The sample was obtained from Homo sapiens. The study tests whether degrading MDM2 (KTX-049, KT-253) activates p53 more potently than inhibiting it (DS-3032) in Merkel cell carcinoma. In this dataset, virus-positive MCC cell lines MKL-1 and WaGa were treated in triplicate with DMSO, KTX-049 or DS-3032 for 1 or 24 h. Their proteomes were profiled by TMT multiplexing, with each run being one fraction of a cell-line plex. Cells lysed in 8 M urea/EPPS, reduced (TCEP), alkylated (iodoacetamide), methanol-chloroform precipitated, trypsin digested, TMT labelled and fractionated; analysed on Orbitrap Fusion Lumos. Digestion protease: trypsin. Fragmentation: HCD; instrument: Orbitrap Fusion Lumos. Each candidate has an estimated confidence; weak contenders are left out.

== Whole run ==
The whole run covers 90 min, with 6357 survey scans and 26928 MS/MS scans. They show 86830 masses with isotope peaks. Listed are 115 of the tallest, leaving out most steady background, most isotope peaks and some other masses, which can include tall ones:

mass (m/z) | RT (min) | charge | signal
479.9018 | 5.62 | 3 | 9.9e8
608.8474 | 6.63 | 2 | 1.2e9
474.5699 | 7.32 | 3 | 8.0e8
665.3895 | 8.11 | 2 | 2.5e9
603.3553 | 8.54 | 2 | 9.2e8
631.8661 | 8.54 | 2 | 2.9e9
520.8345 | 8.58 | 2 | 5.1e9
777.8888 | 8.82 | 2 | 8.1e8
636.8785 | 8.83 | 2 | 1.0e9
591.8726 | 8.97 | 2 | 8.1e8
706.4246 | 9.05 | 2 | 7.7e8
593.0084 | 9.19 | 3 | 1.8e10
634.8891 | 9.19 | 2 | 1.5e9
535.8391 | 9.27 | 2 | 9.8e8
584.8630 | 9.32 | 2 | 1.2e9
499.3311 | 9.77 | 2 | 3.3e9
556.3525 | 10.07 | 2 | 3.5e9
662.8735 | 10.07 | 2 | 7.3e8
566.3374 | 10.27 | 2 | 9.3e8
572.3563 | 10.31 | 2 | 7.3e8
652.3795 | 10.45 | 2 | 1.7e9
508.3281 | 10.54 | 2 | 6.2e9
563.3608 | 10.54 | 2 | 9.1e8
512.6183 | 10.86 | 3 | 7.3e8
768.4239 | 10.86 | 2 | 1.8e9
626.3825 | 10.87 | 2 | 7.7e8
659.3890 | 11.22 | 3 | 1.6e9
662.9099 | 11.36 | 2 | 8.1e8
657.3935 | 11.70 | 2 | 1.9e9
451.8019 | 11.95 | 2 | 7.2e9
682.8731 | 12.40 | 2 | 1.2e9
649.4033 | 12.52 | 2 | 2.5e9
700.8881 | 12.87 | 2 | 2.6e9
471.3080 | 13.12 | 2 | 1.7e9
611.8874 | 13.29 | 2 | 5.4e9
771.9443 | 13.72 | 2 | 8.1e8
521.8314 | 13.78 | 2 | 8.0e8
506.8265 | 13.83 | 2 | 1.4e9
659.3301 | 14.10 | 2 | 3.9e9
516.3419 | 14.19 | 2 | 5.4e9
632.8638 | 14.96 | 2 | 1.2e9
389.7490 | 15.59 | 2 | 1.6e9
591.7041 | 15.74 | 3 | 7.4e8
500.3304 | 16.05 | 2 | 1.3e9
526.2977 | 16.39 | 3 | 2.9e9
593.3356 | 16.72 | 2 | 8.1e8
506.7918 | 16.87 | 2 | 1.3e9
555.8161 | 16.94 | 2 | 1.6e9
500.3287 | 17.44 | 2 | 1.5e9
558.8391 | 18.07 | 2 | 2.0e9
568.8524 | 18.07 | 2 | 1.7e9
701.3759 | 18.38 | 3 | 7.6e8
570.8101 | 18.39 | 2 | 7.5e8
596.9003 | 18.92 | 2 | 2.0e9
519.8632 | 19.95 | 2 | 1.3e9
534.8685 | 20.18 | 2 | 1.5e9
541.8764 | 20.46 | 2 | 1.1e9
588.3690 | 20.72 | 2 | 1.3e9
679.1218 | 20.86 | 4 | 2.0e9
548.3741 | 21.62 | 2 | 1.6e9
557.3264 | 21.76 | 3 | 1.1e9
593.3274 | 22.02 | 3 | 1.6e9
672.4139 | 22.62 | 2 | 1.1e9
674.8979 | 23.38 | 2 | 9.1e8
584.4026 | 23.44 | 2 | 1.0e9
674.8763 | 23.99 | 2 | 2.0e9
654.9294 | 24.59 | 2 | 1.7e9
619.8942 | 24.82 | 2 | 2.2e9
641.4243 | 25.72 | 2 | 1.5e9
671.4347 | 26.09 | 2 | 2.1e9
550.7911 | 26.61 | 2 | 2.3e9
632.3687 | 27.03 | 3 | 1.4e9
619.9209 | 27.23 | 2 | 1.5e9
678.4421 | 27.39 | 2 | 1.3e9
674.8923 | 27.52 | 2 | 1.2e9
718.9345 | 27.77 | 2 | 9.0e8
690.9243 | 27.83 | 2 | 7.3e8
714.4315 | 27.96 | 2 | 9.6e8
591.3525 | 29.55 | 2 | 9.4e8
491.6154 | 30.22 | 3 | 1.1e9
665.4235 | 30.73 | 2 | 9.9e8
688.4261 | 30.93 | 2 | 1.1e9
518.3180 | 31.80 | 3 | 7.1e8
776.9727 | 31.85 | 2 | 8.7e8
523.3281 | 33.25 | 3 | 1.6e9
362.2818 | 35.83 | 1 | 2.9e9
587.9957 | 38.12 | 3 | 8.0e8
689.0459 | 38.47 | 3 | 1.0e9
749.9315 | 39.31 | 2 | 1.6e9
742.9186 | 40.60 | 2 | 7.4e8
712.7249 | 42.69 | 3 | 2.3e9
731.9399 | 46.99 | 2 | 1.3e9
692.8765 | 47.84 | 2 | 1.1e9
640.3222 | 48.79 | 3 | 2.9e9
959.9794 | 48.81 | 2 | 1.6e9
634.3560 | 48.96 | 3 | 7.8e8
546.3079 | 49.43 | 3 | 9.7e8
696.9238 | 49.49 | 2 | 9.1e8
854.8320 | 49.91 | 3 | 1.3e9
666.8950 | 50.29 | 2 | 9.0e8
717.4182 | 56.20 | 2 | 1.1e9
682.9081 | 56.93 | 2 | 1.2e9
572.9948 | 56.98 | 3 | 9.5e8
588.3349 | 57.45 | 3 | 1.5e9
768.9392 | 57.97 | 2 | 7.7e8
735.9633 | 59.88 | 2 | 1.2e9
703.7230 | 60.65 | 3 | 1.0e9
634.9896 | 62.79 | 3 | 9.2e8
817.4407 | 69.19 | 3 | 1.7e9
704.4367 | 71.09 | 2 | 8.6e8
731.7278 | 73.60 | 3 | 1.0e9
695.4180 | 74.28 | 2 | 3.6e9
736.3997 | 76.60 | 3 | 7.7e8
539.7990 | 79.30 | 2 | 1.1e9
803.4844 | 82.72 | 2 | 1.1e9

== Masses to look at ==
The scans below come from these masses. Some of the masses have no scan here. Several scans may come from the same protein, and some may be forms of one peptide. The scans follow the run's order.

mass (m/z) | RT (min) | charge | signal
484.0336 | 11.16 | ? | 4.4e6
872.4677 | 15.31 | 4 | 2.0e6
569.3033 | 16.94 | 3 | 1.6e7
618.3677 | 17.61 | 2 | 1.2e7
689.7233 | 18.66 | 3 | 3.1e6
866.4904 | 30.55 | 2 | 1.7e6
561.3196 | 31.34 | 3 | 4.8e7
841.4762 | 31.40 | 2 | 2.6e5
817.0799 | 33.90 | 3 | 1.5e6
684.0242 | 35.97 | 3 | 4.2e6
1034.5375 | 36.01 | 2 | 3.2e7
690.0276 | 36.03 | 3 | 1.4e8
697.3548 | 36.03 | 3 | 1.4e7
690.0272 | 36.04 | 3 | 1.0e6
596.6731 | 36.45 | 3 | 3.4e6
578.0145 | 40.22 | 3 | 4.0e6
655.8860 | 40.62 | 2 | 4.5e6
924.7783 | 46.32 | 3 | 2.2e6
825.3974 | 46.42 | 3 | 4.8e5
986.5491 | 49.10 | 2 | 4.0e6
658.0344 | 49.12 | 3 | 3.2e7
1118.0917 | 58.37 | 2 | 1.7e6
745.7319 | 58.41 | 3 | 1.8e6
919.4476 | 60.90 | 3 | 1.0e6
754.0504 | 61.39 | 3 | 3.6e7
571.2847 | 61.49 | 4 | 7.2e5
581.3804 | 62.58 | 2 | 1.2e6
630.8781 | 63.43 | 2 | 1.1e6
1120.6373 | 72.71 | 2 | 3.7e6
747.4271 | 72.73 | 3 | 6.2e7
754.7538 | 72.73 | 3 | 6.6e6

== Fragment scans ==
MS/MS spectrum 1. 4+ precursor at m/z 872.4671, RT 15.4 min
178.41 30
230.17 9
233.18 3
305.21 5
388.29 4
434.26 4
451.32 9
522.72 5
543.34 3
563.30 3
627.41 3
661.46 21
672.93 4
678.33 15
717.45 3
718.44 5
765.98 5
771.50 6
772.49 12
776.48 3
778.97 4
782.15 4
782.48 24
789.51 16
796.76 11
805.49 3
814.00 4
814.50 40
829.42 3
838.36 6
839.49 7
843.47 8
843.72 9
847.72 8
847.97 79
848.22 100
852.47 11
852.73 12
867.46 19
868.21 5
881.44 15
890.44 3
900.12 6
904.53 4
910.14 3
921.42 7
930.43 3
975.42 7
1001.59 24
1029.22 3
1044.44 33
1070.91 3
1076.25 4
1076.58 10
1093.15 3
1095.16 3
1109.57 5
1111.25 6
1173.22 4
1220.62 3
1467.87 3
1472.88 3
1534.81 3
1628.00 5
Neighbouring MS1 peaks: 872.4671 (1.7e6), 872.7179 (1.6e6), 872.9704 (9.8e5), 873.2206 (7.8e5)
Assignments: 451.32 -> y(1), 661.46 -> y(3), 789.51 -> y(4), 1001.59 -> y(6), 717.45 -> y(7)++, 765.98 -> y(8)++, 1628.00 -> y(9), 814.50 -> y(9)++, 543.34 -> y(9)+++, 1173.22 -> y(13)++, 782.48 -> y(13)+++, 434.26 -> b(1), 563.30 -> b(2), 678.33 -> b(3), 838.36 -> b(4), 975.42 -> b(5), 930.43 -> b(10)++, 829.42 -> b(13)+++, 900.12 -> b(15)+++, 771.50 -> y(4)-H2O, 772.49 -> y(4)-NH3, 805.49 -> y(9)-H2O++, 1044.44 -> b(6)-H3PO4, 522.72 -> b(6)-H3PO4++, 881.44 -> b(10)-H3PO4++, 921.42 -> b(10)-H2O++, 847.97 -> precursor-H3PO4++++, 868.21 -> precursor-NH3++++, 627.41 -> int. K[TMTpro]PP, 718.44 -> int. PTSK[TMTpro], 839.49 -> int. PPK[TMTpro]PD, 305.21 -> cleaved tag, 848.22 -> precursor-H3PO4++++ isotope
Best match: [TMTpro]-EEDC[Carbamidomethyl]HS[Phospho]PTSK[TMTpro]PPK[TMTpro]PDQPLK[TMTpro] (prob. 99%)

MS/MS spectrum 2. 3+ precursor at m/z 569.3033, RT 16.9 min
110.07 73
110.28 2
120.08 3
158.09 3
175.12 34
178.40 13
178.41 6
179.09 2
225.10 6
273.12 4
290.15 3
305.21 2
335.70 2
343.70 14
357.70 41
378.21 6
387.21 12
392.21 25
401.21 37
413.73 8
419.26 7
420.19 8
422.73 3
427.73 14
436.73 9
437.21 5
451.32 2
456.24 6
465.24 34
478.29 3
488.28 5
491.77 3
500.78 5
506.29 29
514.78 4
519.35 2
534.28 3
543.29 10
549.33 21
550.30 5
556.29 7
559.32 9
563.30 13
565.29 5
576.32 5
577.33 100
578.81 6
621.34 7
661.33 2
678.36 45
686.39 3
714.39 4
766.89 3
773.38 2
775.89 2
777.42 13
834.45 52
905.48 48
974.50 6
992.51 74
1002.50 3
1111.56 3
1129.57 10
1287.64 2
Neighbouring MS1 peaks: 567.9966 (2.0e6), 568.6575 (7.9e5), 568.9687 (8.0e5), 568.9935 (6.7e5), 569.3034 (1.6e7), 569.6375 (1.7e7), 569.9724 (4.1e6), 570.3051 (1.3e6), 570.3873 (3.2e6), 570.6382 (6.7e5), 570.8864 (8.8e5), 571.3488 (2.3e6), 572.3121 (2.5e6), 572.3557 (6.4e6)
Assignments: 175.12 -> y(1), 290.15 -> y(2), 437.21 -> y(3), 550.30 -> y(4), 621.34 -> y(5), 678.36 -> y(6), 777.42 -> y(7), 834.45 -> y(8), 905.48 -> y(9), 992.51 -> y(10), 1129.57 -> y(11), 565.29 -> y(11)++, 1287.64 -> y(13), 419.26 -> b(1), 506.29 -> b(2), 577.33 -> b(3), 714.39 -> b(4), 357.70 -> b(4)++, 401.21 -> b(5)++, 436.73 -> b(6)++, 465.24 -> b(7)++, 514.78 -> b(8)++, 543.29 -> b(9)++, 578.81 -> b(10)++, 158.09 -> y(1)-NH3, 273.12 -> y(2)-NH3, 420.19 -> y(3)-NH3, 661.33 -> y(6)-NH3, 974.50 -> y(10)-H2O, 1111.56 -> y(11)-H2O, 556.29 -> y(11)-H2O++, 488.28 -> b(2)-H2O, 559.32 -> b(3)-H2O, 392.21 -> b(5)-H2O++, 427.73 -> b(6)-H2O++, 456.24 -> b(7)-H2O++, 534.28 -> b(9)-H2O++, 478.29 -> a(2), 549.33 -> a(3), 686.39 -> a(4), 563.30 -> precursor-H2O+++, 225.10 -> int. HS, 110.07 -> Imm-H, 120.08 -> Imm-F, 305.21 -> cleaved tag
Best match: [TMTpro]-NSAHSAGVGAIFDR (prob. 99%)

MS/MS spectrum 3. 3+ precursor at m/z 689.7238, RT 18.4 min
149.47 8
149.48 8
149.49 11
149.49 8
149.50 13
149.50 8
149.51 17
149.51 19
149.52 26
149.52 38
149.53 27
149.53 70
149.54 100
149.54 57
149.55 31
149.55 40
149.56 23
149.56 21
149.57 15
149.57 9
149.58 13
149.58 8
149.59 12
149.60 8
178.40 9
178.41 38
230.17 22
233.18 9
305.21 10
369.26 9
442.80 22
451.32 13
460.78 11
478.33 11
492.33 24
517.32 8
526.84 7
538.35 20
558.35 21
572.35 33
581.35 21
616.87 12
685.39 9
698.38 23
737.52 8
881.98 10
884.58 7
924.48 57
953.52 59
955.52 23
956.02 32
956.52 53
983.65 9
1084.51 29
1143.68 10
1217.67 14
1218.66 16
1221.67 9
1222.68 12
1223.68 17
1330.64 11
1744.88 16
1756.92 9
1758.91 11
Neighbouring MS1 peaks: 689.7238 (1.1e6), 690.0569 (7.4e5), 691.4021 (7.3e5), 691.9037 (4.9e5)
Assignments: 451.32 -> y(1), 538.35 -> y(2), 698.38 -> y(3), 924.48 -> y(5), 1084.51 -> y(6), 1330.64 -> y(8), 737.52 -> b(1), 369.26 -> b(1)++, 884.58 -> b(2), 442.80 -> b(2)++, 983.65 -> b(3), 492.33 -> b(3)++, 1143.68 -> b(4), 572.35 -> b(4)++, 685.39 -> b(6)++, 305.21 -> cleaved tag
Best match: [TMTpro]-K[TMTpro]FVC[Carbamidomethyl]PEC[Carbamidomethyl]SK[TMTpro] (prob. 99%)

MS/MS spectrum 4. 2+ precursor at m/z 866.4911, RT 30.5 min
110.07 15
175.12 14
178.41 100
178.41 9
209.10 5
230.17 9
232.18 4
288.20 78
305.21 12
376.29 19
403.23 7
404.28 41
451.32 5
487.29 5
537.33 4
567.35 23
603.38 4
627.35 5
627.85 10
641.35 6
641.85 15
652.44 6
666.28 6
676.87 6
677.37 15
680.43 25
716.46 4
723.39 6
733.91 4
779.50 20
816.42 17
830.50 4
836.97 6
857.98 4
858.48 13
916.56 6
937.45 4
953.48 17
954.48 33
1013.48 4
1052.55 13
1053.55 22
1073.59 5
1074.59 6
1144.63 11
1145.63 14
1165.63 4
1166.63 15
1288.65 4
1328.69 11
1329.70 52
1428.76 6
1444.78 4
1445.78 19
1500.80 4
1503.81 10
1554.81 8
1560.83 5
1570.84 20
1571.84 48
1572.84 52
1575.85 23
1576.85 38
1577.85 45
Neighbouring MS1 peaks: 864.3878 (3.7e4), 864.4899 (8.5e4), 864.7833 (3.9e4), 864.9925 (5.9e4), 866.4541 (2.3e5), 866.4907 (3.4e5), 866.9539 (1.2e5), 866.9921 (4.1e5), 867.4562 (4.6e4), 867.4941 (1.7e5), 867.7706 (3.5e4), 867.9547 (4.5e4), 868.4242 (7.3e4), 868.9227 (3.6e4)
Assignments: 175.12 -> y(1), 288.20 -> y(2), 403.23 -> y(3), 816.42 -> y(7), 953.48 -> y(8), 1052.55 -> y(9), 1165.63 -> y(10), 1328.69 -> y(11), 404.28 -> b(1), 567.35 -> b(2), 680.43 -> b(3), 779.50 -> b(4), 916.56 -> b(5), 487.29 -> b(6)++, 1444.78 -> b(10), 376.29 -> a(1), 652.44 -> a(3), 110.07 -> Imm-H, 305.21 -> cleaved tag
Best match: [TMTpro]-VYIVHGVQEDLR (prob. 99%)

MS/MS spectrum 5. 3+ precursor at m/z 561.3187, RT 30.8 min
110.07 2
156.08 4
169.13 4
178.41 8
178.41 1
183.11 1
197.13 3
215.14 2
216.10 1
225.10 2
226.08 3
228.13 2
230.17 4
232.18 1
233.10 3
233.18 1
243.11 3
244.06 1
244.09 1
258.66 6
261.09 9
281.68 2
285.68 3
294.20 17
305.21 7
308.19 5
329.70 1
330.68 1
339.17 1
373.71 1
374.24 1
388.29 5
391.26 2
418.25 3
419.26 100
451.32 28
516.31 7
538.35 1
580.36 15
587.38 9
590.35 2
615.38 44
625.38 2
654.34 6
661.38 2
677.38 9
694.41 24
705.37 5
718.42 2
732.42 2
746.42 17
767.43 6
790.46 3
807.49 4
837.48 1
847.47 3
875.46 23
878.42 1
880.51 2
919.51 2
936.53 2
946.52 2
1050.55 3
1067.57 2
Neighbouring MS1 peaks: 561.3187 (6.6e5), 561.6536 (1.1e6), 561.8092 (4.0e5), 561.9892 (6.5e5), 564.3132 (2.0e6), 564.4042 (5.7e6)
Assignments: 451.32 -> y(1), 580.36 -> y(2), 694.41 -> y(3), 807.49 -> y(4), 936.53 -> y(5), 1067.57 -> y(6), 419.26 -> b(1), 516.31 -> b(2), 615.38 -> b(3), 746.42 -> b(4), 875.46 -> b(5), 281.68 -> y(2)-H2O++, 677.38 -> y(3)-NH3, 790.46 -> y(4)-NH3, 919.51 -> y(5)-NH3, 1050.55 -> y(6)-NH3, 391.26 -> a(1), 587.38 -> a(3), 718.42 -> a(4), 847.47 -> a(5), 169.13 -> int. PV-CO, 197.13 -> int. PV, 216.10 -> int. NE-CO, 226.08 -> int. NE-H2O, 228.13 -> int. LN, 233.10 -> int. ME-CO, 244.09 -> int. NE, 261.09 -> int. ME, 305.21 -> cleaved tag
Best match: [TMTpro]-NPVMELNEK[TMTpro] (prob. 99%)

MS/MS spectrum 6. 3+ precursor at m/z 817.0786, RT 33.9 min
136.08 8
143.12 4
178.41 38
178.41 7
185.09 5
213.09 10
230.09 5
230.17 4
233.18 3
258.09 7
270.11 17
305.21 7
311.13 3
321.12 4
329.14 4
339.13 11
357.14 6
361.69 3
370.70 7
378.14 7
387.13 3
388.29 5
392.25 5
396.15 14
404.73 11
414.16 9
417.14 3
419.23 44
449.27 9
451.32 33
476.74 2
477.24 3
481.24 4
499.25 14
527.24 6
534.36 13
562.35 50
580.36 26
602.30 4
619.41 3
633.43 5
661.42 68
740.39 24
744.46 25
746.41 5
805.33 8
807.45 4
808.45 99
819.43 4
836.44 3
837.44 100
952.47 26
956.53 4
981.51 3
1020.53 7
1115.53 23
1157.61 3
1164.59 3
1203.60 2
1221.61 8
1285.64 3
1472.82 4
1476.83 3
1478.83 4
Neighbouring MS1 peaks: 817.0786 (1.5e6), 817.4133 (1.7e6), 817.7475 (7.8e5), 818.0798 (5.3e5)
Assignments: 451.32 -> y(1), 580.36 -> y(2), 740.39 -> y(3), 370.70 -> y(3)++, 837.44 -> y(4), 419.23 -> y(4)++, 952.47 -> y(5), 476.74 -> y(5)++, 1115.53 -> y(6), 1285.64 -> y(8), 392.25 -> b(1), 449.27 -> b(2), 562.35 -> b(3), 661.42 -> b(4), 808.45 -> b(5), 1020.53 -> b(7), 1164.59 -> b(9), 1221.61 -> b(10), 361.69 -> y(3)-H2O++, 819.43 -> y(4)-H2O, 744.46 -> b(5)-CH4SO, 956.53 -> b(7)-CH4SO, 1157.61 -> b(10)-CH4SO, 1203.60 -> b(10)-H2O, 534.36 -> a(3), 633.43 -> a(4), 185.09 -> int. PD-CO, 213.09 -> int. PD, 230.09 -> int. PC[Carbamidomethyl]-CO, 258.09 -> int. PC[Carbamidomethyl], 270.11 -> int. PDG, 357.14 -> int. PDGS, 387.13 -> int. PC[Carbamidomethyl]E, 414.16 -> int. PDGSG, 417.14 -> int. M[Oxidation]PDG, 527.24 -> int. PDGSGI, 136.08 -> Imm-Y, 305.21 -> cleaved tag, 477.24 -> y(5)++ isotope
Best match: [TMTpro]-SGIVM[Oxidation]PDGSGIYDPC[Carbamidomethyl]EK[TMTpro] (prob. 99%)

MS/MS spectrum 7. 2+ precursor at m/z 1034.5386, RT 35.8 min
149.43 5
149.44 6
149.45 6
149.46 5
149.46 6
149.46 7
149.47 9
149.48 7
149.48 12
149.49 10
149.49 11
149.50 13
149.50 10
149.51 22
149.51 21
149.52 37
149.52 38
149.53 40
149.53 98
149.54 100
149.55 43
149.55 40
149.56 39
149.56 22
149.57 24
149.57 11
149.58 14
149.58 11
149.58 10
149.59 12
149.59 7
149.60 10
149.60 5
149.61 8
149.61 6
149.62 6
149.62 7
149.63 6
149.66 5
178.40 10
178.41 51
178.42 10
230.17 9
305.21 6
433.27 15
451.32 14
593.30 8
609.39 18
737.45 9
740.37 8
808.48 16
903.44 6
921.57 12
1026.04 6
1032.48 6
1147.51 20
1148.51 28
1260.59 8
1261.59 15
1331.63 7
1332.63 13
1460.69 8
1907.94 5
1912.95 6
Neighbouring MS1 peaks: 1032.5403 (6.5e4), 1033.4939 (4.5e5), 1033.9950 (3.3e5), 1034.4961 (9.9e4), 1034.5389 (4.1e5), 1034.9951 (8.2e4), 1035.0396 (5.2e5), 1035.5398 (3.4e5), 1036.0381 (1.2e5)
Assignments: 451.32 -> y(1), 609.39 -> y(3), 737.45 -> y(4), 808.48 -> y(5), 921.57 -> y(6), 433.27 -> b(1), 593.30 -> b(2), 740.37 -> b(3), 903.44 -> b(4), 1032.48 -> b(5), 1147.51 -> b(6), 1260.59 -> b(7), 1331.63 -> b(8), 305.21 -> cleaved tag, 1148.51 -> b(6) isotope
Best match: [TMTpro]-QC[Carbamidomethyl]FYEDIAQGTK[TMTpro] (prob. 90%)

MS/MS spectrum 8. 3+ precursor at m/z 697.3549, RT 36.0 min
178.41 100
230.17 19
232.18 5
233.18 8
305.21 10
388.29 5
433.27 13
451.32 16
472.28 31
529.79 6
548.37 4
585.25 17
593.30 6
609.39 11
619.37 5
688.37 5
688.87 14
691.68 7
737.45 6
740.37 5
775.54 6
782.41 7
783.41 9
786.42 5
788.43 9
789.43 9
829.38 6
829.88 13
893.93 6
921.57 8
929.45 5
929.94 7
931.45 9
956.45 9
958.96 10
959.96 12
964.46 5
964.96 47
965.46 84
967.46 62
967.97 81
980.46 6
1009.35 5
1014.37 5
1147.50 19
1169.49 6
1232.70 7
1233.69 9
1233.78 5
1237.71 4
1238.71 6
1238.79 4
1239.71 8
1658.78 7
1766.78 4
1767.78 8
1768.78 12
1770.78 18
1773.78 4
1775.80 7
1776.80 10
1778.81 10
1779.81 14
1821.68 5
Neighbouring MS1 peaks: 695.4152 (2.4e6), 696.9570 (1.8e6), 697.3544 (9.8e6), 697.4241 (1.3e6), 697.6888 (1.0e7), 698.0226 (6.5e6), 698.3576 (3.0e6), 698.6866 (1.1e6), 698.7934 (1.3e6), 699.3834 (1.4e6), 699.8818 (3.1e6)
Assignments: 451.32 -> y(1), 609.39 -> y(3), 737.45 -> y(4), 921.57 -> y(6), 529.79 -> y(7)++, 433.27 -> b(1), 593.30 -> b(2), 740.37 -> b(3), 1169.49 -> b(6), 691.68 -> precursor-NH3+++, 305.21 -> cleaved tag
Best match: [TMTpro]-QC[Carbamidomethyl]FYEDIAQGTK[TMTpro] plus a sodium ion in place of a proton (+21.982 Da), site not determined (prob. 40%) or another sequence or form (prob. 60%)

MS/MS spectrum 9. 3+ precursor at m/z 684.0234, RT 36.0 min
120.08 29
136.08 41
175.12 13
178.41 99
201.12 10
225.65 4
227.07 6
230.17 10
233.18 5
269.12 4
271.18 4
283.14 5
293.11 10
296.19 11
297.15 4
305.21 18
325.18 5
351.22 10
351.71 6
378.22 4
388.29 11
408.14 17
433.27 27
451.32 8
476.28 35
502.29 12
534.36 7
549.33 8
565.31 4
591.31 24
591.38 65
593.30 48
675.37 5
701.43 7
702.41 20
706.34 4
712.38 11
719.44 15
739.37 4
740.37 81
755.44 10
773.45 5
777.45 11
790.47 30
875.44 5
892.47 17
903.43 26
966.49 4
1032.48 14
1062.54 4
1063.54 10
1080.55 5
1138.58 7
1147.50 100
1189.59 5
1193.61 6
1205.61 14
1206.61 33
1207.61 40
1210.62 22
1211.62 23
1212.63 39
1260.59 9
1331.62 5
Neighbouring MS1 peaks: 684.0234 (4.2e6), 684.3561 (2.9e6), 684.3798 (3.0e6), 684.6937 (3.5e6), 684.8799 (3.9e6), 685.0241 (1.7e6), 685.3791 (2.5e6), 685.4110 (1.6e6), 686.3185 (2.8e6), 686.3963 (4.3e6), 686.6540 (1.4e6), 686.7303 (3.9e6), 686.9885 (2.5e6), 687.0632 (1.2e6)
Relative to scan 7, the neutral mass is about 18.01 Da lighter. Shared peaks include that scan's b(2), b(3), b(4), b(5), b(6), b(7), b(8) and y(1). Moved by the same mass: that scan's y(3) to 591.38, y(4) to 719.44, y(5) to 790.47.
Assignments: 451.32 -> y(1), 534.36 -> y(2), 591.38 -> y(3), 296.19 -> y(3)++, 719.44 -> y(4), 790.47 -> y(5), 433.27 -> b(1), 593.30 -> b(2), 740.37 -> b(3), 903.43 -> b(4), 1032.48 -> b(5), 1147.50 -> b(6), 1260.59 -> b(7), 1331.62 -> b(8), 701.43 -> y(4)-H2O, 702.41 -> y(4)-NH3, 351.22 -> y(4)-H2O++, 351.71 -> y(4)-NH3++, 773.45 -> y(5)-NH3, 565.31 -> a(2), 712.38 -> a(3), 875.44 -> a(4), 269.12 -> int. QGT[Dehydrated], 293.11 -> int. YE, 408.14 -> int. YED, 120.08 -> Imm-F, 136.08 -> Imm-Y, 305.21 -> cleaved tag
Best match: [TMTpro]-QC[Carbamidomethyl]FYEDIAQGT[Dehydrated]K[TMTpro] (prob. 90%)

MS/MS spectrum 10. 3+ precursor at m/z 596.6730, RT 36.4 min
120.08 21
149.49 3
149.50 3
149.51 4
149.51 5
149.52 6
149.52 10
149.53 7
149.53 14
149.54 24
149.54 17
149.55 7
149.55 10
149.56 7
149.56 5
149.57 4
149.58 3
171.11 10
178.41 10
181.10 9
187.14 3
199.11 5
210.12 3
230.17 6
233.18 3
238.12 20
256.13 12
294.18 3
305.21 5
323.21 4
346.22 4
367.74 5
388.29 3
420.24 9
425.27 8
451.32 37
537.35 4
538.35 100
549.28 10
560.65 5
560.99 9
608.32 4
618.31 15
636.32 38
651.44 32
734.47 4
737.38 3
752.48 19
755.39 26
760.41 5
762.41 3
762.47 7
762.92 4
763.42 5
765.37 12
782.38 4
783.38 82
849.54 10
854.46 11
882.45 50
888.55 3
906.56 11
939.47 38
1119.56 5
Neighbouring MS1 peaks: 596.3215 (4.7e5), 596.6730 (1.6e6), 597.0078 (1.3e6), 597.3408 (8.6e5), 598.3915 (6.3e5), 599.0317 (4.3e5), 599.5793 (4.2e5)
Assignments: 451.32 -> y(1), 538.35 -> y(2), 651.44 -> y(3), 752.48 -> y(4), 849.54 -> y(5), 425.27 -> y(5)++, 906.56 -> y(6), 420.24 -> b(1), 549.28 -> b(2), 636.32 -> b(3), 783.38 -> b(4), 882.45 -> b(5), 939.47 -> b(6), 734.47 -> y(4)-H2O, 367.74 -> y(4)-H2O++, 888.55 -> y(6)-H2O, 618.31 -> b(3)-H2O, 765.37 -> b(4)-H2O, 1119.56 -> b(8)-H2O, 608.32 -> a(3), 755.39 -> a(4), 854.46 -> a(5), 171.11 -> int. PT-CO, 181.10 -> int. PT-H2O, 199.11 -> int. PT, 238.12 -> int. GPT-H2O, 256.13 -> int. GPT, 120.08 -> Imm-F, 305.21 -> cleaved tag
Best match: [TMTpro]-DESFVGPTLSK[TMTpro] (prob. 99%)

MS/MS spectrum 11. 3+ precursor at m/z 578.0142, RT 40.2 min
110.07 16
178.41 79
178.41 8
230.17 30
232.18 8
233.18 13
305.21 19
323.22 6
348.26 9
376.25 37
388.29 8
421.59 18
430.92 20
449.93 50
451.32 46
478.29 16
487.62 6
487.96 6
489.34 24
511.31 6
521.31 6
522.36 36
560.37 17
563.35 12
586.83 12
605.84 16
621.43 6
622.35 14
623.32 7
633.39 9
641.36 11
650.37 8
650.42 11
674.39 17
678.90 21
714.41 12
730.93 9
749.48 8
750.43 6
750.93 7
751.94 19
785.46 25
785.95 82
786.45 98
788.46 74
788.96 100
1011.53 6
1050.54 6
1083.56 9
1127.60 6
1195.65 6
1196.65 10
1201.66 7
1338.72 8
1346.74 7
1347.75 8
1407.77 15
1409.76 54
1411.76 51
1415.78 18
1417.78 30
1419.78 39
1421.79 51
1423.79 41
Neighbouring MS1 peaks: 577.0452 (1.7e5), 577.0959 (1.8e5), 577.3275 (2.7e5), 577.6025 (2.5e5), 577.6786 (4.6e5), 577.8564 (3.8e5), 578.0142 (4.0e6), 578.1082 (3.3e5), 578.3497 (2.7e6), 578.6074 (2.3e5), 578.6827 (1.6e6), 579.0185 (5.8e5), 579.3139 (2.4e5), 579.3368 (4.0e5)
Assignments: 451.32 -> y(1), 522.36 -> y(2), 622.35 -> y(8)++, 678.90 -> y(9)++, 376.25 -> b(1), 489.34 -> b(2), 641.36 -> y(3)-H2O, 348.26 -> a(1), 305.21 -> cleaved tag
Best match: [TMTpro]-AIILFNPDAK[TMTpro] + a sodium ion in place of a proton (+21.982 Da) (site open) (prob. 30%) or another sequence or form (prob. 70%)

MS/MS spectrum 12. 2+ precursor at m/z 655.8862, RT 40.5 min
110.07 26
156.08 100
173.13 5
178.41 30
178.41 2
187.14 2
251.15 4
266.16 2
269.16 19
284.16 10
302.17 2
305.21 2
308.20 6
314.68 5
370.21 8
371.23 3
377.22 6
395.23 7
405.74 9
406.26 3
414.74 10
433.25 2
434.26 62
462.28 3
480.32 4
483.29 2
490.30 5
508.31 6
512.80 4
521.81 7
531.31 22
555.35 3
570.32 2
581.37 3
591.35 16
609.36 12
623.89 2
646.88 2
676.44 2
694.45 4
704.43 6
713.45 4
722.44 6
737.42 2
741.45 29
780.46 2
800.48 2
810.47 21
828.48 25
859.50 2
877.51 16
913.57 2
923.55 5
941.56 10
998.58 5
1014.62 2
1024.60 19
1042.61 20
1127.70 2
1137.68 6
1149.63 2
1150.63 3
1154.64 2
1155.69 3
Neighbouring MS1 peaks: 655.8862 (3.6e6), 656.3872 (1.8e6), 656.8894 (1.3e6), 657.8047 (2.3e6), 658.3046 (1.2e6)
Assignments: 156.08 -> y(1), 269.16 -> y(2), 370.21 -> y(3), 483.29 -> y(4), 570.32 -> y(5), 780.46 -> y(7), 877.51 -> y(8), 434.26 -> b(1), 531.31 -> b(2), 741.45 -> b(4), 828.48 -> b(5), 941.56 -> b(6), 1042.61 -> b(7), 1155.69 -> b(8), 251.15 -> y(2)-H2O, 859.50 -> y(8)-H2O, 810.47 -> b(5)-H2O, 923.55 -> b(6)-H2O, 1024.60 -> b(7)-H2O, 1137.68 -> b(8)-H2O, 406.26 -> a(1), 713.45 -> a(4), 800.48 -> a(5), 913.57 -> a(6), 1014.62 -> a(7), 1127.70 -> a(8), 646.88 -> precursor-H2O++, 284.16 -> int. SLT-H2O, 302.17 -> int. SLT, 308.20 -> int. PPL, 395.23 -> int. PPLS, 508.31 -> int. PPLSL, 609.36 -> int. PPLSLT, 110.07 -> Imm-H, 305.21 -> cleaved tag
Best match: [TMTpro]-EPPLSLTIH (prob. 99%)

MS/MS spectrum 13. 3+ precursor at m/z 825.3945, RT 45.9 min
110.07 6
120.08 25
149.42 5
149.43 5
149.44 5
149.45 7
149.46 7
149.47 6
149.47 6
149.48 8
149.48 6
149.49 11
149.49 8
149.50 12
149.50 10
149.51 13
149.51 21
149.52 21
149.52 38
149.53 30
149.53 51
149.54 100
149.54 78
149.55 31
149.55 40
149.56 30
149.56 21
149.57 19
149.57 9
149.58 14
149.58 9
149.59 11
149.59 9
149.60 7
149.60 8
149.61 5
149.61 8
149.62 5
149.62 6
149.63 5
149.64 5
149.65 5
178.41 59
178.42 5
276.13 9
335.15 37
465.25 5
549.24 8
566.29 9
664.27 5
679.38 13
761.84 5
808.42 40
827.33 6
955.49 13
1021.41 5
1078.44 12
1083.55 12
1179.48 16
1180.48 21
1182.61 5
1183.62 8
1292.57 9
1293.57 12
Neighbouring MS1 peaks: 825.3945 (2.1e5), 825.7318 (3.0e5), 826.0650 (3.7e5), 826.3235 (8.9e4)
Assignments: 335.15 -> y(2), 549.24 -> y(4), 664.27 -> y(5), 827.33 -> y(6), 1021.41 -> y(8), 1078.44 -> y(9), 1179.48 -> y(10), 1292.57 -> y(11), 465.25 -> b(1), 566.29 -> b(2), 679.38 -> b(3), 808.42 -> b(4), 955.49 -> b(5), 1083.55 -> b(6), 1182.61 -> b(7), 110.07 -> Imm-H, 120.08 -> Imm-F, 1180.48 -> y(10) isotope, 1293.57 -> y(11) isotope
Best match: [TMTpro]-C[Carbamidomethyl]TLEFQVITGGHYDVDC[Carbamidomethyl]R (prob. 99%)

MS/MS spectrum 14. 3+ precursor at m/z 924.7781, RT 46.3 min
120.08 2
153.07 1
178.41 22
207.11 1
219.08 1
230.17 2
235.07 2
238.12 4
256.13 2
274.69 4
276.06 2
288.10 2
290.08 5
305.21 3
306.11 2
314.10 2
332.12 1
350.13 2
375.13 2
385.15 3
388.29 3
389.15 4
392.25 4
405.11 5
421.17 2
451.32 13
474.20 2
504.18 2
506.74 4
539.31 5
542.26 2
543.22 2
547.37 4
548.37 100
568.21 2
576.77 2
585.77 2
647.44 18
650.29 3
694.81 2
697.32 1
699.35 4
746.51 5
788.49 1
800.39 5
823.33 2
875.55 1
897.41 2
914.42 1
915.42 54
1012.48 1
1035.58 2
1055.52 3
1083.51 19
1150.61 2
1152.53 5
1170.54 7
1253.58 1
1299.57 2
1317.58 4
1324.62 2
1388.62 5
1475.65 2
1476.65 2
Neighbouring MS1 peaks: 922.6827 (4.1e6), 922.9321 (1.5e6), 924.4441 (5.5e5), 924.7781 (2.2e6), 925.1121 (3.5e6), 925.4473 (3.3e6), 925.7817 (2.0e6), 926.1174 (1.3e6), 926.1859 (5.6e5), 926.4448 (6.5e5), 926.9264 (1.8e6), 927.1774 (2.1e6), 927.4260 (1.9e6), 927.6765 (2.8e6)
Assignments: 451.32 -> y(1), 548.37 -> y(2), 274.69 -> y(2)++, 647.44 -> y(3), 746.51 -> y(4), 875.55 -> y(5), 1035.58 -> y(6), 1150.61 -> y(7), 392.25 -> b(1), 539.31 -> b(2), 699.35 -> b(3), 800.39 -> b(4), 915.42 -> b(5), 1012.48 -> b(6), 1083.51 -> b(7), 1170.54 -> b(8), 1317.58 -> b(9), 1388.62 -> b(10), 1475.65 -> b(11), 897.41 -> b(5)-H2O, 1152.53 -> b(8)-H2O, 1253.58 -> b(9)-CH4SO, 1299.57 -> b(9)-H2O, 1324.62 -> b(10)-CH4SO, 1055.52 -> a(7), 219.08 -> int. M[Oxidation]A, 235.07 -> int. SM[Oxidation], 238.12 -> int. PAS-H2O, 256.13 -> int. PAS, 276.06 -> int. DC[Carbamidomethyl], 288.10 -> int. ASM[Oxidation]-H2O, 290.08 -> int. C[Carbamidomethyl]E, 306.11 -> int. ASM[Oxidation], 332.12 -> int. SFD-H2O, 350.13 -> int. SFD, 389.15 -> int. C[Carbamidomethyl]EV, 405.11 -> int. DC[Carbamidomethyl]E, 421.17 -> int. ASFD, 474.20 -> int. PASM[Oxidation]A, 504.18 -> int. DC[Carbamidomethyl]EV, 120.08 -> Imm-F, 305.21 -> cleaved tag, 1476.65 -> b(11) isotope
Best match: [TMTpro]-SFC[Carbamidomethyl]TDPASM[Oxidation]ASFDC[Carbamidomethyl]EVVPK[TMTpro] (prob. 99%)

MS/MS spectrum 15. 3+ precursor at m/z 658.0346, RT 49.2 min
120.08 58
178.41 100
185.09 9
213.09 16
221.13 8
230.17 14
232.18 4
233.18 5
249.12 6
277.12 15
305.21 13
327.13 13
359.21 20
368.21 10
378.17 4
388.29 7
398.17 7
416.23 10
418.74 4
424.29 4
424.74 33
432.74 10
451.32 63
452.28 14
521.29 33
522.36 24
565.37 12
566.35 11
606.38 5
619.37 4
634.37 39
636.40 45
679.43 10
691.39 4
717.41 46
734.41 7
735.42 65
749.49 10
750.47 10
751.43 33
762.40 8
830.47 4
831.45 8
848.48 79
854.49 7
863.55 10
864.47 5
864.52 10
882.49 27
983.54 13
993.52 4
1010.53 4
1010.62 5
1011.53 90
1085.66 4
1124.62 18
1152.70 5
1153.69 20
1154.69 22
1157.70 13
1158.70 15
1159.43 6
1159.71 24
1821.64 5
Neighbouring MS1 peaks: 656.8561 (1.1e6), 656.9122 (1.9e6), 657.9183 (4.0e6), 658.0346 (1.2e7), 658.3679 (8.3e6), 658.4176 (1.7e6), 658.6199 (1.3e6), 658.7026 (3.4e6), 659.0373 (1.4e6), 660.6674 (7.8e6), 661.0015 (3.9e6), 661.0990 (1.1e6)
Assignments: 451.32 -> y(1), 522.36 -> y(2), 636.40 -> y(3), 751.43 -> y(4), 848.48 -> y(5), 424.74 -> y(5)++, 521.29 -> b(2), 634.37 -> b(3), 735.42 -> b(4), 882.49 -> b(5), 1011.53 -> b(6), 1124.62 -> b(7), 619.37 -> y(3)-NH3, 734.41 -> y(4)-NH3, 830.47 -> y(5)-H2O, 831.45 -> y(5)-NH3, 416.23 -> y(5)-NH3++, 717.41 -> b(4)-H2O, 864.47 -> b(5)-H2O, 993.52 -> b(6)-H2O, 606.38 -> a(3), 854.49 -> a(5), 983.54 -> a(6), 185.09 -> int. PD-CO, 213.09 -> int. PD, 221.13 -> int. TF-CO, 249.12 -> int. TF, 277.12 -> int. FE, 327.13 -> int. PDN, 378.17 -> int. TFE, 398.17 -> int. PDNA, 120.08 -> Imm-F, 305.21 -> cleaved tag
Best match: [TMTpro]-SEITFELPDNAK[TMTpro] (prob. 99%)

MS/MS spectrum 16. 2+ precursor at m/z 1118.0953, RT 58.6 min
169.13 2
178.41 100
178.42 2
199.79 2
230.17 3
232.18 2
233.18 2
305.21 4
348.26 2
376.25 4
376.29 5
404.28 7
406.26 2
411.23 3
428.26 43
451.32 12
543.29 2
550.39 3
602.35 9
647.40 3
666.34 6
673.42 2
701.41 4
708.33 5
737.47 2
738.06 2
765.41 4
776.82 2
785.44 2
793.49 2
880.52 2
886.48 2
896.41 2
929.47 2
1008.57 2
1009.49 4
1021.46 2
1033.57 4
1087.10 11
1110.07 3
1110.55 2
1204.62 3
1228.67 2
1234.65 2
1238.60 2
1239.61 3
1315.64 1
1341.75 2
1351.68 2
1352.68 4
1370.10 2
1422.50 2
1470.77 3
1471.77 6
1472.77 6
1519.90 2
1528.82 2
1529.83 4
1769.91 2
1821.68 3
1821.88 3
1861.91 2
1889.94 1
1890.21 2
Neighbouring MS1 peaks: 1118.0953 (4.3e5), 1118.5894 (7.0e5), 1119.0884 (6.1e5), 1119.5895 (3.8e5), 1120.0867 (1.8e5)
Assignments: 451.32 -> y(1), 550.39 -> y(2), 793.49 -> y(4), 880.52 -> y(5), 1470.77 -> y(10), 404.28 -> b(1), 666.34 -> b(3), 765.41 -> b(4), 602.35 -> b(3)-CH4SO, 701.41 -> b(4)-CH4SO, 376.29 -> a(1), 305.21 -> cleaved tag
Best match: [TMTpro]-VM[Oxidation]DVPGLYC[Carbamidomethyl]SGWVK[TMTpro] (prob. 90%)

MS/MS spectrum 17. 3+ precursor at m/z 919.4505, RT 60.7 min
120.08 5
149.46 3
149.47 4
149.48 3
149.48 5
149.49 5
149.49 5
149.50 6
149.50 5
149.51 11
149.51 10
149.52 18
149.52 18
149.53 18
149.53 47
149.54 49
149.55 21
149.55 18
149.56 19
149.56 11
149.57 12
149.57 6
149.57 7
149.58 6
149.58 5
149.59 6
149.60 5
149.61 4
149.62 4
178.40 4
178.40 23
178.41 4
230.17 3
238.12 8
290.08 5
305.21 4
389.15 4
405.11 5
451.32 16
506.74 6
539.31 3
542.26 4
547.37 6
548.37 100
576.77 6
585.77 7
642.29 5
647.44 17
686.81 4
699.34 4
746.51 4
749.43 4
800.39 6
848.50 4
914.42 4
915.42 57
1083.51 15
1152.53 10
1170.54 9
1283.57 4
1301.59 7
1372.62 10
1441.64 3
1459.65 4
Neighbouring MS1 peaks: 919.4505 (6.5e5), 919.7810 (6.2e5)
Against scan 14, this peptide measures about 15.98 Da lighter. The peaks in common include that scan's b(4), b(5), b(7), b(8), y(1), y(2), y(3) and y(4). Moved by the same mass: that scan's b(9) to 1301.59, b(10) to 1372.62, b(11) to 1459.65.
Assignments: 451.32 -> y(1), 548.37 -> y(2), 647.44 -> y(3), 746.51 -> y(4), 539.31 -> b(2), 699.34 -> b(3), 800.39 -> b(4), 915.42 -> b(5), 1083.51 -> b(7), 1170.54 -> b(8), 1301.59 -> b(9), 1372.62 -> b(10), 1459.65 -> b(11), 1152.53 -> b(8)-H2O, 1283.57 -> b(9)-H2O, 1441.64 -> b(11)-H2O, 389.15 -> int. C[Carbamidomethyl]EV, 405.11 -> int. DC[Carbamidomethyl]E, 120.08 -> Imm-F, 305.21 -> cleaved tag
Best match: [TMTpro]-SFC[Carbamidomethyl]TDPASMASFDC[Carbamidomethyl]EVVPK[TMTpro] (prob. 99%)

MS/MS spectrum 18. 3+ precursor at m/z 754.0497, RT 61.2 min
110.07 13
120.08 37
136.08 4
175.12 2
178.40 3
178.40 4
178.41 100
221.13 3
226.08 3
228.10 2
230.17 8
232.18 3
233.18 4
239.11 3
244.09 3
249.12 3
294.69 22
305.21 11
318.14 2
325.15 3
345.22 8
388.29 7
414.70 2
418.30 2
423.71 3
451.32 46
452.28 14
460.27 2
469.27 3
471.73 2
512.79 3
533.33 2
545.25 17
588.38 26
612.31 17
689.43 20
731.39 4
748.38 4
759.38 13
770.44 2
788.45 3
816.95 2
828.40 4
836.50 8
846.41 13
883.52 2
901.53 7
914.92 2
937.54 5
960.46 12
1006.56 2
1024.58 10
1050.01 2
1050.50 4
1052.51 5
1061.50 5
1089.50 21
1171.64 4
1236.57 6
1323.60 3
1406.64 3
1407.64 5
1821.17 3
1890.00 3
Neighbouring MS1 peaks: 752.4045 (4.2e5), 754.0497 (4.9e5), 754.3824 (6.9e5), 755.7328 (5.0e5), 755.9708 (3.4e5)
Assignments: 451.32 -> y(1), 588.38 -> y(2), 294.69 -> y(2)++, 689.43 -> y(3), 345.22 -> y(3)++, 836.50 -> y(4), 937.54 -> y(5), 469.27 -> y(5)++, 1024.58 -> y(6), 512.79 -> y(6)++, 1171.64 -> y(7), 452.28 -> b(1), 612.31 -> b(2), 759.38 -> b(3), 846.41 -> b(4), 960.46 -> b(5), 1089.50 -> b(6), 1236.57 -> b(7), 1323.60 -> b(8), 460.27 -> y(5)-H2O++, 1006.56 -> y(6)-H2O, 828.40 -> b(4)-H2O, 1406.64 -> b(9)-H2O, 731.39 -> a(3), 1061.50 -> a(6), 221.13 -> int. TF-CO, 226.08 -> int. NE-H2O, 239.11 -> int. TH, 244.09 -> int. NE, 249.12 -> int. TF, 110.07 -> Imm-H, 120.08 -> Imm-F, 305.21 -> cleaved tag, 1407.64 -> b(9)-H2O isotope
Best match: [TMTpro]-FC[Carbamidomethyl]FSNEFSTFTHK[TMTpro] (prob. 99%)

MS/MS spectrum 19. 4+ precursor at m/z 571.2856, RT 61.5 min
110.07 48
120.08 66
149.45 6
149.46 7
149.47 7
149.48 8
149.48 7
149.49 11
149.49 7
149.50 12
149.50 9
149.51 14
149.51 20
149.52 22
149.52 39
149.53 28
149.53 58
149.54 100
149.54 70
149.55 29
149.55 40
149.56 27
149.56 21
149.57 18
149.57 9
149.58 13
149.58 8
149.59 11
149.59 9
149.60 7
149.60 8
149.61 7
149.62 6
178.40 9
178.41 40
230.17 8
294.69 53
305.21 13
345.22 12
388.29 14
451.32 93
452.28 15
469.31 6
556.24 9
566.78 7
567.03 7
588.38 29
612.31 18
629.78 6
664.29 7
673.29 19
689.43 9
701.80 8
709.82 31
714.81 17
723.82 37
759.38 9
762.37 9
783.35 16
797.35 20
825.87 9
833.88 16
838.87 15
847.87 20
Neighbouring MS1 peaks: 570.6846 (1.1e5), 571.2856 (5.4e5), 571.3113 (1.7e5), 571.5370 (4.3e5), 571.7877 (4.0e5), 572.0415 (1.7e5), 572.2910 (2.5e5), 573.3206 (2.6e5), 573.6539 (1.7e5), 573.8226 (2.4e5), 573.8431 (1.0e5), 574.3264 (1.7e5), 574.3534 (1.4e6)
Compared with scan 18, the neutral mass is about 21.99 Da heavier. Shared peaks include scan 18's b(1), b(2), b(3), y(1), y(2), y(2)++, y(3) and y(3)++.
Assignments: 451.32 -> y(1), 588.38 -> y(2), 294.69 -> y(2)++, 689.43 -> y(3), 345.22 -> y(3)++, 762.37 -> y(10)++, 452.28 -> b(1), 612.31 -> b(2), 759.38 -> b(3), 566.78 -> precursor-H2O++++, 567.03 -> precursor-NH3++++, 110.07 -> Imm-H, 120.08 -> Imm-F, 305.21 -> cleaved tag
Best match: [TMTpro]-FC[Carbamidomethyl]FSNEFSTFTHK[TMTpro], carrying a sodium ion in place of a proton (+21.982 Da) at an undetermined site (prob. 90%)

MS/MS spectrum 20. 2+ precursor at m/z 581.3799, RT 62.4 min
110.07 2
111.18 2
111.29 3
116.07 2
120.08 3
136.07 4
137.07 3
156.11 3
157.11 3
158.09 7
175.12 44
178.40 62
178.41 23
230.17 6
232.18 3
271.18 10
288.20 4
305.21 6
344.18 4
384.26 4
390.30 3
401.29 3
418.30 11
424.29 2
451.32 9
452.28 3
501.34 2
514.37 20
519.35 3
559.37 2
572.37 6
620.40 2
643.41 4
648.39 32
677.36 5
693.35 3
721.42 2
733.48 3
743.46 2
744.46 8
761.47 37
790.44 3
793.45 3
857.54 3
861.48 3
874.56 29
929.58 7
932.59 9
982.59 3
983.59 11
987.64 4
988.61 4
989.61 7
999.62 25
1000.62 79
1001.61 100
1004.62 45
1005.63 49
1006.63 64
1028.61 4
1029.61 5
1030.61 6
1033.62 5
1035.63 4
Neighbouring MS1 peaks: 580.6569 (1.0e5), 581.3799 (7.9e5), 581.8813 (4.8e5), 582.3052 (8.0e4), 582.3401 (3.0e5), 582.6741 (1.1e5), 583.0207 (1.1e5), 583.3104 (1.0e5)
Assignments: 175.12 -> y(1), 288.20 -> y(2), 401.29 -> y(3), 514.37 -> y(4), 643.41 -> y(5), 744.46 -> y(6), 418.30 -> b(1), 519.35 -> b(2), 648.39 -> b(3), 761.47 -> b(4), 874.56 -> b(5), 987.64 -> b(6), 157.11 -> y(1)-H2O, 158.09 -> y(1)-NH3, 271.18 -> y(2)-NH3, 384.26 -> y(3)-NH3, 501.34 -> b(2)-H2O, 743.46 -> b(4)-H2O, 390.30 -> a(1), 620.40 -> a(3), 733.48 -> a(4), 572.37 -> precursor-H2O++, 344.18 -> int. TEL, 305.21 -> cleaved tag
Best match: [TMTpro]-LTELLLR (prob. 99%)

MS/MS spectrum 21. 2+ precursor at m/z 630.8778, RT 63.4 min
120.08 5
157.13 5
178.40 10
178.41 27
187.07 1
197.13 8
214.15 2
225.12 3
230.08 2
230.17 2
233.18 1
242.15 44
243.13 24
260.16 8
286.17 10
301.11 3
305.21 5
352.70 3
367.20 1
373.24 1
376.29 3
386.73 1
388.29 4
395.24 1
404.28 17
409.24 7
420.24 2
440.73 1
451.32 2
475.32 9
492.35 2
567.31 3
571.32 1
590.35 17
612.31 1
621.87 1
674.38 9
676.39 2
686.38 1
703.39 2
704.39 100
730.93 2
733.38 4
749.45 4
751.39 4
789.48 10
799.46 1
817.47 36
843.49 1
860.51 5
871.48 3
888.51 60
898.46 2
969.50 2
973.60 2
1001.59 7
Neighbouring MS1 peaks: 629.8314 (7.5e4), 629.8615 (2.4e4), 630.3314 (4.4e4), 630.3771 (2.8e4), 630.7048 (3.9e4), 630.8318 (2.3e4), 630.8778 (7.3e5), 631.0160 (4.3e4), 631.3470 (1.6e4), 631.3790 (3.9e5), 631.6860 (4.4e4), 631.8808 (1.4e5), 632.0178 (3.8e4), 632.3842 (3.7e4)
Assignments: 260.16 -> y(2), 373.24 -> y(3), 404.28 -> b(1), 475.32 -> b(2), 590.35 -> b(3), 704.39 -> b(4), 817.47 -> b(5), 888.51 -> b(6), 1001.59 -> b(7), 242.15 -> y(2)-H2O, 243.13 -> y(2)-NH3, 686.38 -> b(4)-H2O, 799.46 -> b(5)-H2O, 871.48 -> b(6)-NH3, 376.29 -> a(1), 676.39 -> a(4), 789.48 -> a(5), 860.51 -> a(6), 973.60 -> a(7), 621.87 -> precursor-H2O++, 187.07 -> int. AD, 230.08 -> int. DN, 301.11 -> int. ADN, 305.21 -> cleaved tag
Best match: [TMTpro]-VADNLAIQL (prob. 99%)

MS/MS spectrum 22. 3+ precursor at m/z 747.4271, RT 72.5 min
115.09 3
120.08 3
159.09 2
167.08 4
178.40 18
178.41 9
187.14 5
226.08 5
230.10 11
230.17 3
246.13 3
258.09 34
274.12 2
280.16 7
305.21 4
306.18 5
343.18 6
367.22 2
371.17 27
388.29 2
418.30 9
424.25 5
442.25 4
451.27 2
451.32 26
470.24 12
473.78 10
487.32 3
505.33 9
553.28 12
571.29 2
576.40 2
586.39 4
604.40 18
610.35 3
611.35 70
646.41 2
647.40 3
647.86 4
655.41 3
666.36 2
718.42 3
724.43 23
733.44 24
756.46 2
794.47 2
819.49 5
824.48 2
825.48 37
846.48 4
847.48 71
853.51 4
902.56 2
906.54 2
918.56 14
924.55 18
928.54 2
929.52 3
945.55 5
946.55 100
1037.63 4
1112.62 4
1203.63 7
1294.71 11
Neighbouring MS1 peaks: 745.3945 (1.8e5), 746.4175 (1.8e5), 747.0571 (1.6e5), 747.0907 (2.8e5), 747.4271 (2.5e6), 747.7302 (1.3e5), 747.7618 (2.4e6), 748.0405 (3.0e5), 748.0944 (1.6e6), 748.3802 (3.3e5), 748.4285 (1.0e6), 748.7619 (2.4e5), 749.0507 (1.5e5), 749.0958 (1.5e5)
Assignments: 451.32 -> y(1), 611.35 -> y(2), 306.18 -> y(2)++, 724.43 -> y(3), 825.48 -> y(4), 924.55 -> y(5), 1037.63 -> y(6), 1294.71 -> y(8), 647.86 -> y(8)++, 418.30 -> b(1), 505.33 -> b(2), 604.40 -> b(3), 733.44 -> b(4), 847.48 -> b(5), 946.55 -> b(6), 1203.63 -> b(8), 906.54 -> y(5)-H2O, 487.32 -> b(2)-H2O, 586.39 -> b(3)-H2O, 928.54 -> b(6)-H2O, 929.52 -> b(6)-NH3, 576.40 -> a(3), 819.49 -> a(5), 918.56 -> a(6), 230.10 -> int. PC[Carbamidomethyl]-CO, 246.13 -> int. C[Carbamidomethyl]I-CO, 258.09 -> int. PC[Carbamidomethyl], 274.12 -> int. C[Carbamidomethyl]I, 371.17 -> int. PC[Carbamidomethyl]I, 470.24 -> int. VPC[Carbamidomethyl]I, 571.29 -> int. PC[Carbamidomethyl]IVT, 305.21 -> cleaved tag
Best match: [TMTpro]-LSVENVPC[Carbamidomethyl]IVTLC[Carbamidomethyl]K[TMTpro] (prob. 99%)

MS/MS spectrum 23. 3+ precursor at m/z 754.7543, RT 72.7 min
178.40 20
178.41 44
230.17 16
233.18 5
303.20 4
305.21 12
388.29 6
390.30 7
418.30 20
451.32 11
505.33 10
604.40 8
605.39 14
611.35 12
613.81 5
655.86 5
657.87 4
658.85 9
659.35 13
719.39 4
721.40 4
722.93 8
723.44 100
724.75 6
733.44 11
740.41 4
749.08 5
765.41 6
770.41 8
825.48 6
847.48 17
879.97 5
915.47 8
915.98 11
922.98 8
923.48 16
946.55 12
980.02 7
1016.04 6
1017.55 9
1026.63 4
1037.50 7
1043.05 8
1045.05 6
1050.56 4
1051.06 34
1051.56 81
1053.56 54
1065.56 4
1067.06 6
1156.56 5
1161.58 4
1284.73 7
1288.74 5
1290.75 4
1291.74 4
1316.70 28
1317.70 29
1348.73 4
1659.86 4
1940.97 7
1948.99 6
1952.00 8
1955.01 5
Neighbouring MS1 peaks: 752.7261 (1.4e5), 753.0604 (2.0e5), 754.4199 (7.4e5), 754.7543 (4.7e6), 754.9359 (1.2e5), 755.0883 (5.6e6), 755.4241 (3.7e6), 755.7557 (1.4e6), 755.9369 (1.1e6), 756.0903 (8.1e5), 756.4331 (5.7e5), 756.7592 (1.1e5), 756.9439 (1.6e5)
Assignments: none made
Best match: not identified

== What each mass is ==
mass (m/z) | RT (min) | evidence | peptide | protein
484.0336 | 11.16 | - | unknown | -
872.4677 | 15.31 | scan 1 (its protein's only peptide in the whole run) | [TMTpro]-EEDC[Carbamidomethyl]HS[Phospho]PTSK[TMTpro]PPK[TMTpro]PDQPLK[TMTpro] | EIF4B (rests on one peptide)
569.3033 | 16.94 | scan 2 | [TMTpro]-NSAHSAGVGAIFDR | RXRB (or a close relative)
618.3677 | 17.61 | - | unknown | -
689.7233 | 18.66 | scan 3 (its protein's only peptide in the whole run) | [TMTpro]-K[TMTpro]FVC[Carbamidomethyl]PEC[Carbamidomethyl]SK[TMTpro] | SP3 (rests on one peptide)
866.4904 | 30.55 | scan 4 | [TMTpro]-VYIVHGVQEDLR | EXOSC7
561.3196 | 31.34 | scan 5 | [TMTpro]-NPVMELNEK[TMTpro] | ILF3 (or a close relative)
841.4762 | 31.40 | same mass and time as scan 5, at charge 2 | [TMTpro]-NPVMELNEK[TMTpro] | ILF3 (or a close relative)
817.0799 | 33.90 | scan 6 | [TMTpro]-SGIVM[Oxidation]PDGSGIYDPC[Carbamidomethyl]EK[TMTpro] | ILF3
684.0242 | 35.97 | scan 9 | [TMTpro]-QC[Carbamidomethyl]FYEDIAQGT[Dehydrated]K[TMTpro] | TMED7 (or a close relative)
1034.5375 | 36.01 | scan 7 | [TMTpro]-QC[Carbamidomethyl]FYEDIAQGTK[TMTpro] | TMED7 (or a close relative)
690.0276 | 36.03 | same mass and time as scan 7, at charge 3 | [TMTpro]-QC[Carbamidomethyl]FYEDIAQGTK[TMTpro] | TMED7 (or a close relative)
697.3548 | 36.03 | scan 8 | [TMTpro]-QC[Carbamidomethyl]FYEDIAQGTK[TMTpro] + a sodium ion in place of a proton (+21.982 Da) (site open) (only a guess) | TMED7 (or a close relative), if the peptide is right
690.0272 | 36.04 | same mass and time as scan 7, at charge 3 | [TMTpro]-QC[Carbamidomethyl]FYEDIAQGTK[TMTpro] | TMED7 (or a close relative)
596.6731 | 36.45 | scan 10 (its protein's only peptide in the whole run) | [TMTpro]-DESFVGPTLSK[TMTpro] | AGGF1 (rests on one peptide)
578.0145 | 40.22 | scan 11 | [TMTpro]-AIILFNPDAK[TMTpro] plus a sodium ion in place of a proton (+21.982 Da), site not determined (only a guess) | RXRB, if the peptide is right
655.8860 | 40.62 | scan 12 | [TMTpro]-EPPLSLTIH | ILF3
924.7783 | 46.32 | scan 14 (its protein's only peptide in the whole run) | [TMTpro]-SFC[Carbamidomethyl]TDPASM[Oxidation]ASFDC[Carbamidomethyl]EVVPK[TMTpro] | PTPRJ (rests on one peptide)
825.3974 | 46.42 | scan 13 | [TMTpro]-C[Carbamidomethyl]TLEFQVITGGHYDVDC[Carbamidomethyl]R | TMED7 (or a close relative)
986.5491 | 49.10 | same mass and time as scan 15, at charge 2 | [TMTpro]-SEITFELPDNAK[TMTpro] | TMED7 (or a close relative)
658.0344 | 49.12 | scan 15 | [TMTpro]-SEITFELPDNAK[TMTpro] | TMED7 (or a close relative)
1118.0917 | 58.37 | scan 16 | [TMTpro]-VM[Oxidation]DVPGLYC[Carbamidomethyl]SGWVK[TMTpro] | FDXR
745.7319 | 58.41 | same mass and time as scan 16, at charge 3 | [TMTpro]-VM[Oxidation]DVPGLYC[Carbamidomethyl]SGWVK[TMTpro] | FDXR
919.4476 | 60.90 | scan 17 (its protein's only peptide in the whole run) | [TMTpro]-SFC[Carbamidomethyl]TDPASMASFDC[Carbamidomethyl]EVVPK[TMTpro] | PTPRJ (rests on one peptide)
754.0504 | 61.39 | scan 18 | [TMTpro]-FC[Carbamidomethyl]FSNEFSTFTHK[TMTpro] | TMED7 (or a close relative)
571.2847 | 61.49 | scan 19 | [TMTpro]-FC[Carbamidomethyl]FSNEFSTFTHK[TMTpro] with a sodium ion in place of a proton (+21.982 Da); the site is not settled | TMED7 (or a close relative)
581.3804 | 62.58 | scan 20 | [TMTpro]-LTELLLR | FDXR (or a close relative)
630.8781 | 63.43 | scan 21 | [TMTpro]-VADNLAIQL | ILF3
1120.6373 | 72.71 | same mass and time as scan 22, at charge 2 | [TMTpro]-LSVENVPC[Carbamidomethyl]IVTLC[Carbamidomethyl]K[TMTpro] | EXOSC7
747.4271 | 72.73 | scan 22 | [TMTpro]-LSVENVPC[Carbamidomethyl]IVTLC[Carbamidomethyl]K[TMTpro] | EXOSC7
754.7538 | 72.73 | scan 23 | unknown | -

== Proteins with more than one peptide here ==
- Scans 4 and 22: 2 peptides of Exosome complex component RRP42 (EXOSC7, Q15024). These scans cover residues 12-23 and 192-205 of its 291 residues.
- Scans 5, 6, 12 and 21: 4 peptides of Interleukin enhancer-binding factor 3 (ILF3, Q12906). These scans cover residues 128-136, 162-170, 281-297 and 527-535 of its 894 residues. 1 of the peptides could also come from a close relative.
- Scans 7, 9, 13, 15, 18 and 19: 4 peptides of Transmembrane emp24 domain-containing protein 7 (TMED7, Q9Y3B3). These scans cover residues 35-76 and 108-120 of its 224 residues. Each could also come from a close relative. Scan 8 may belong here too.
- Scans 16 and 20: 2 peptides of NADPH:adrenodoxin oxidoreductase, mitochondrial (FDXR, P22570). These scans cover residues 276-282 and 387-400 of its 491 residues. 1 of the peptides could also come from a close relative.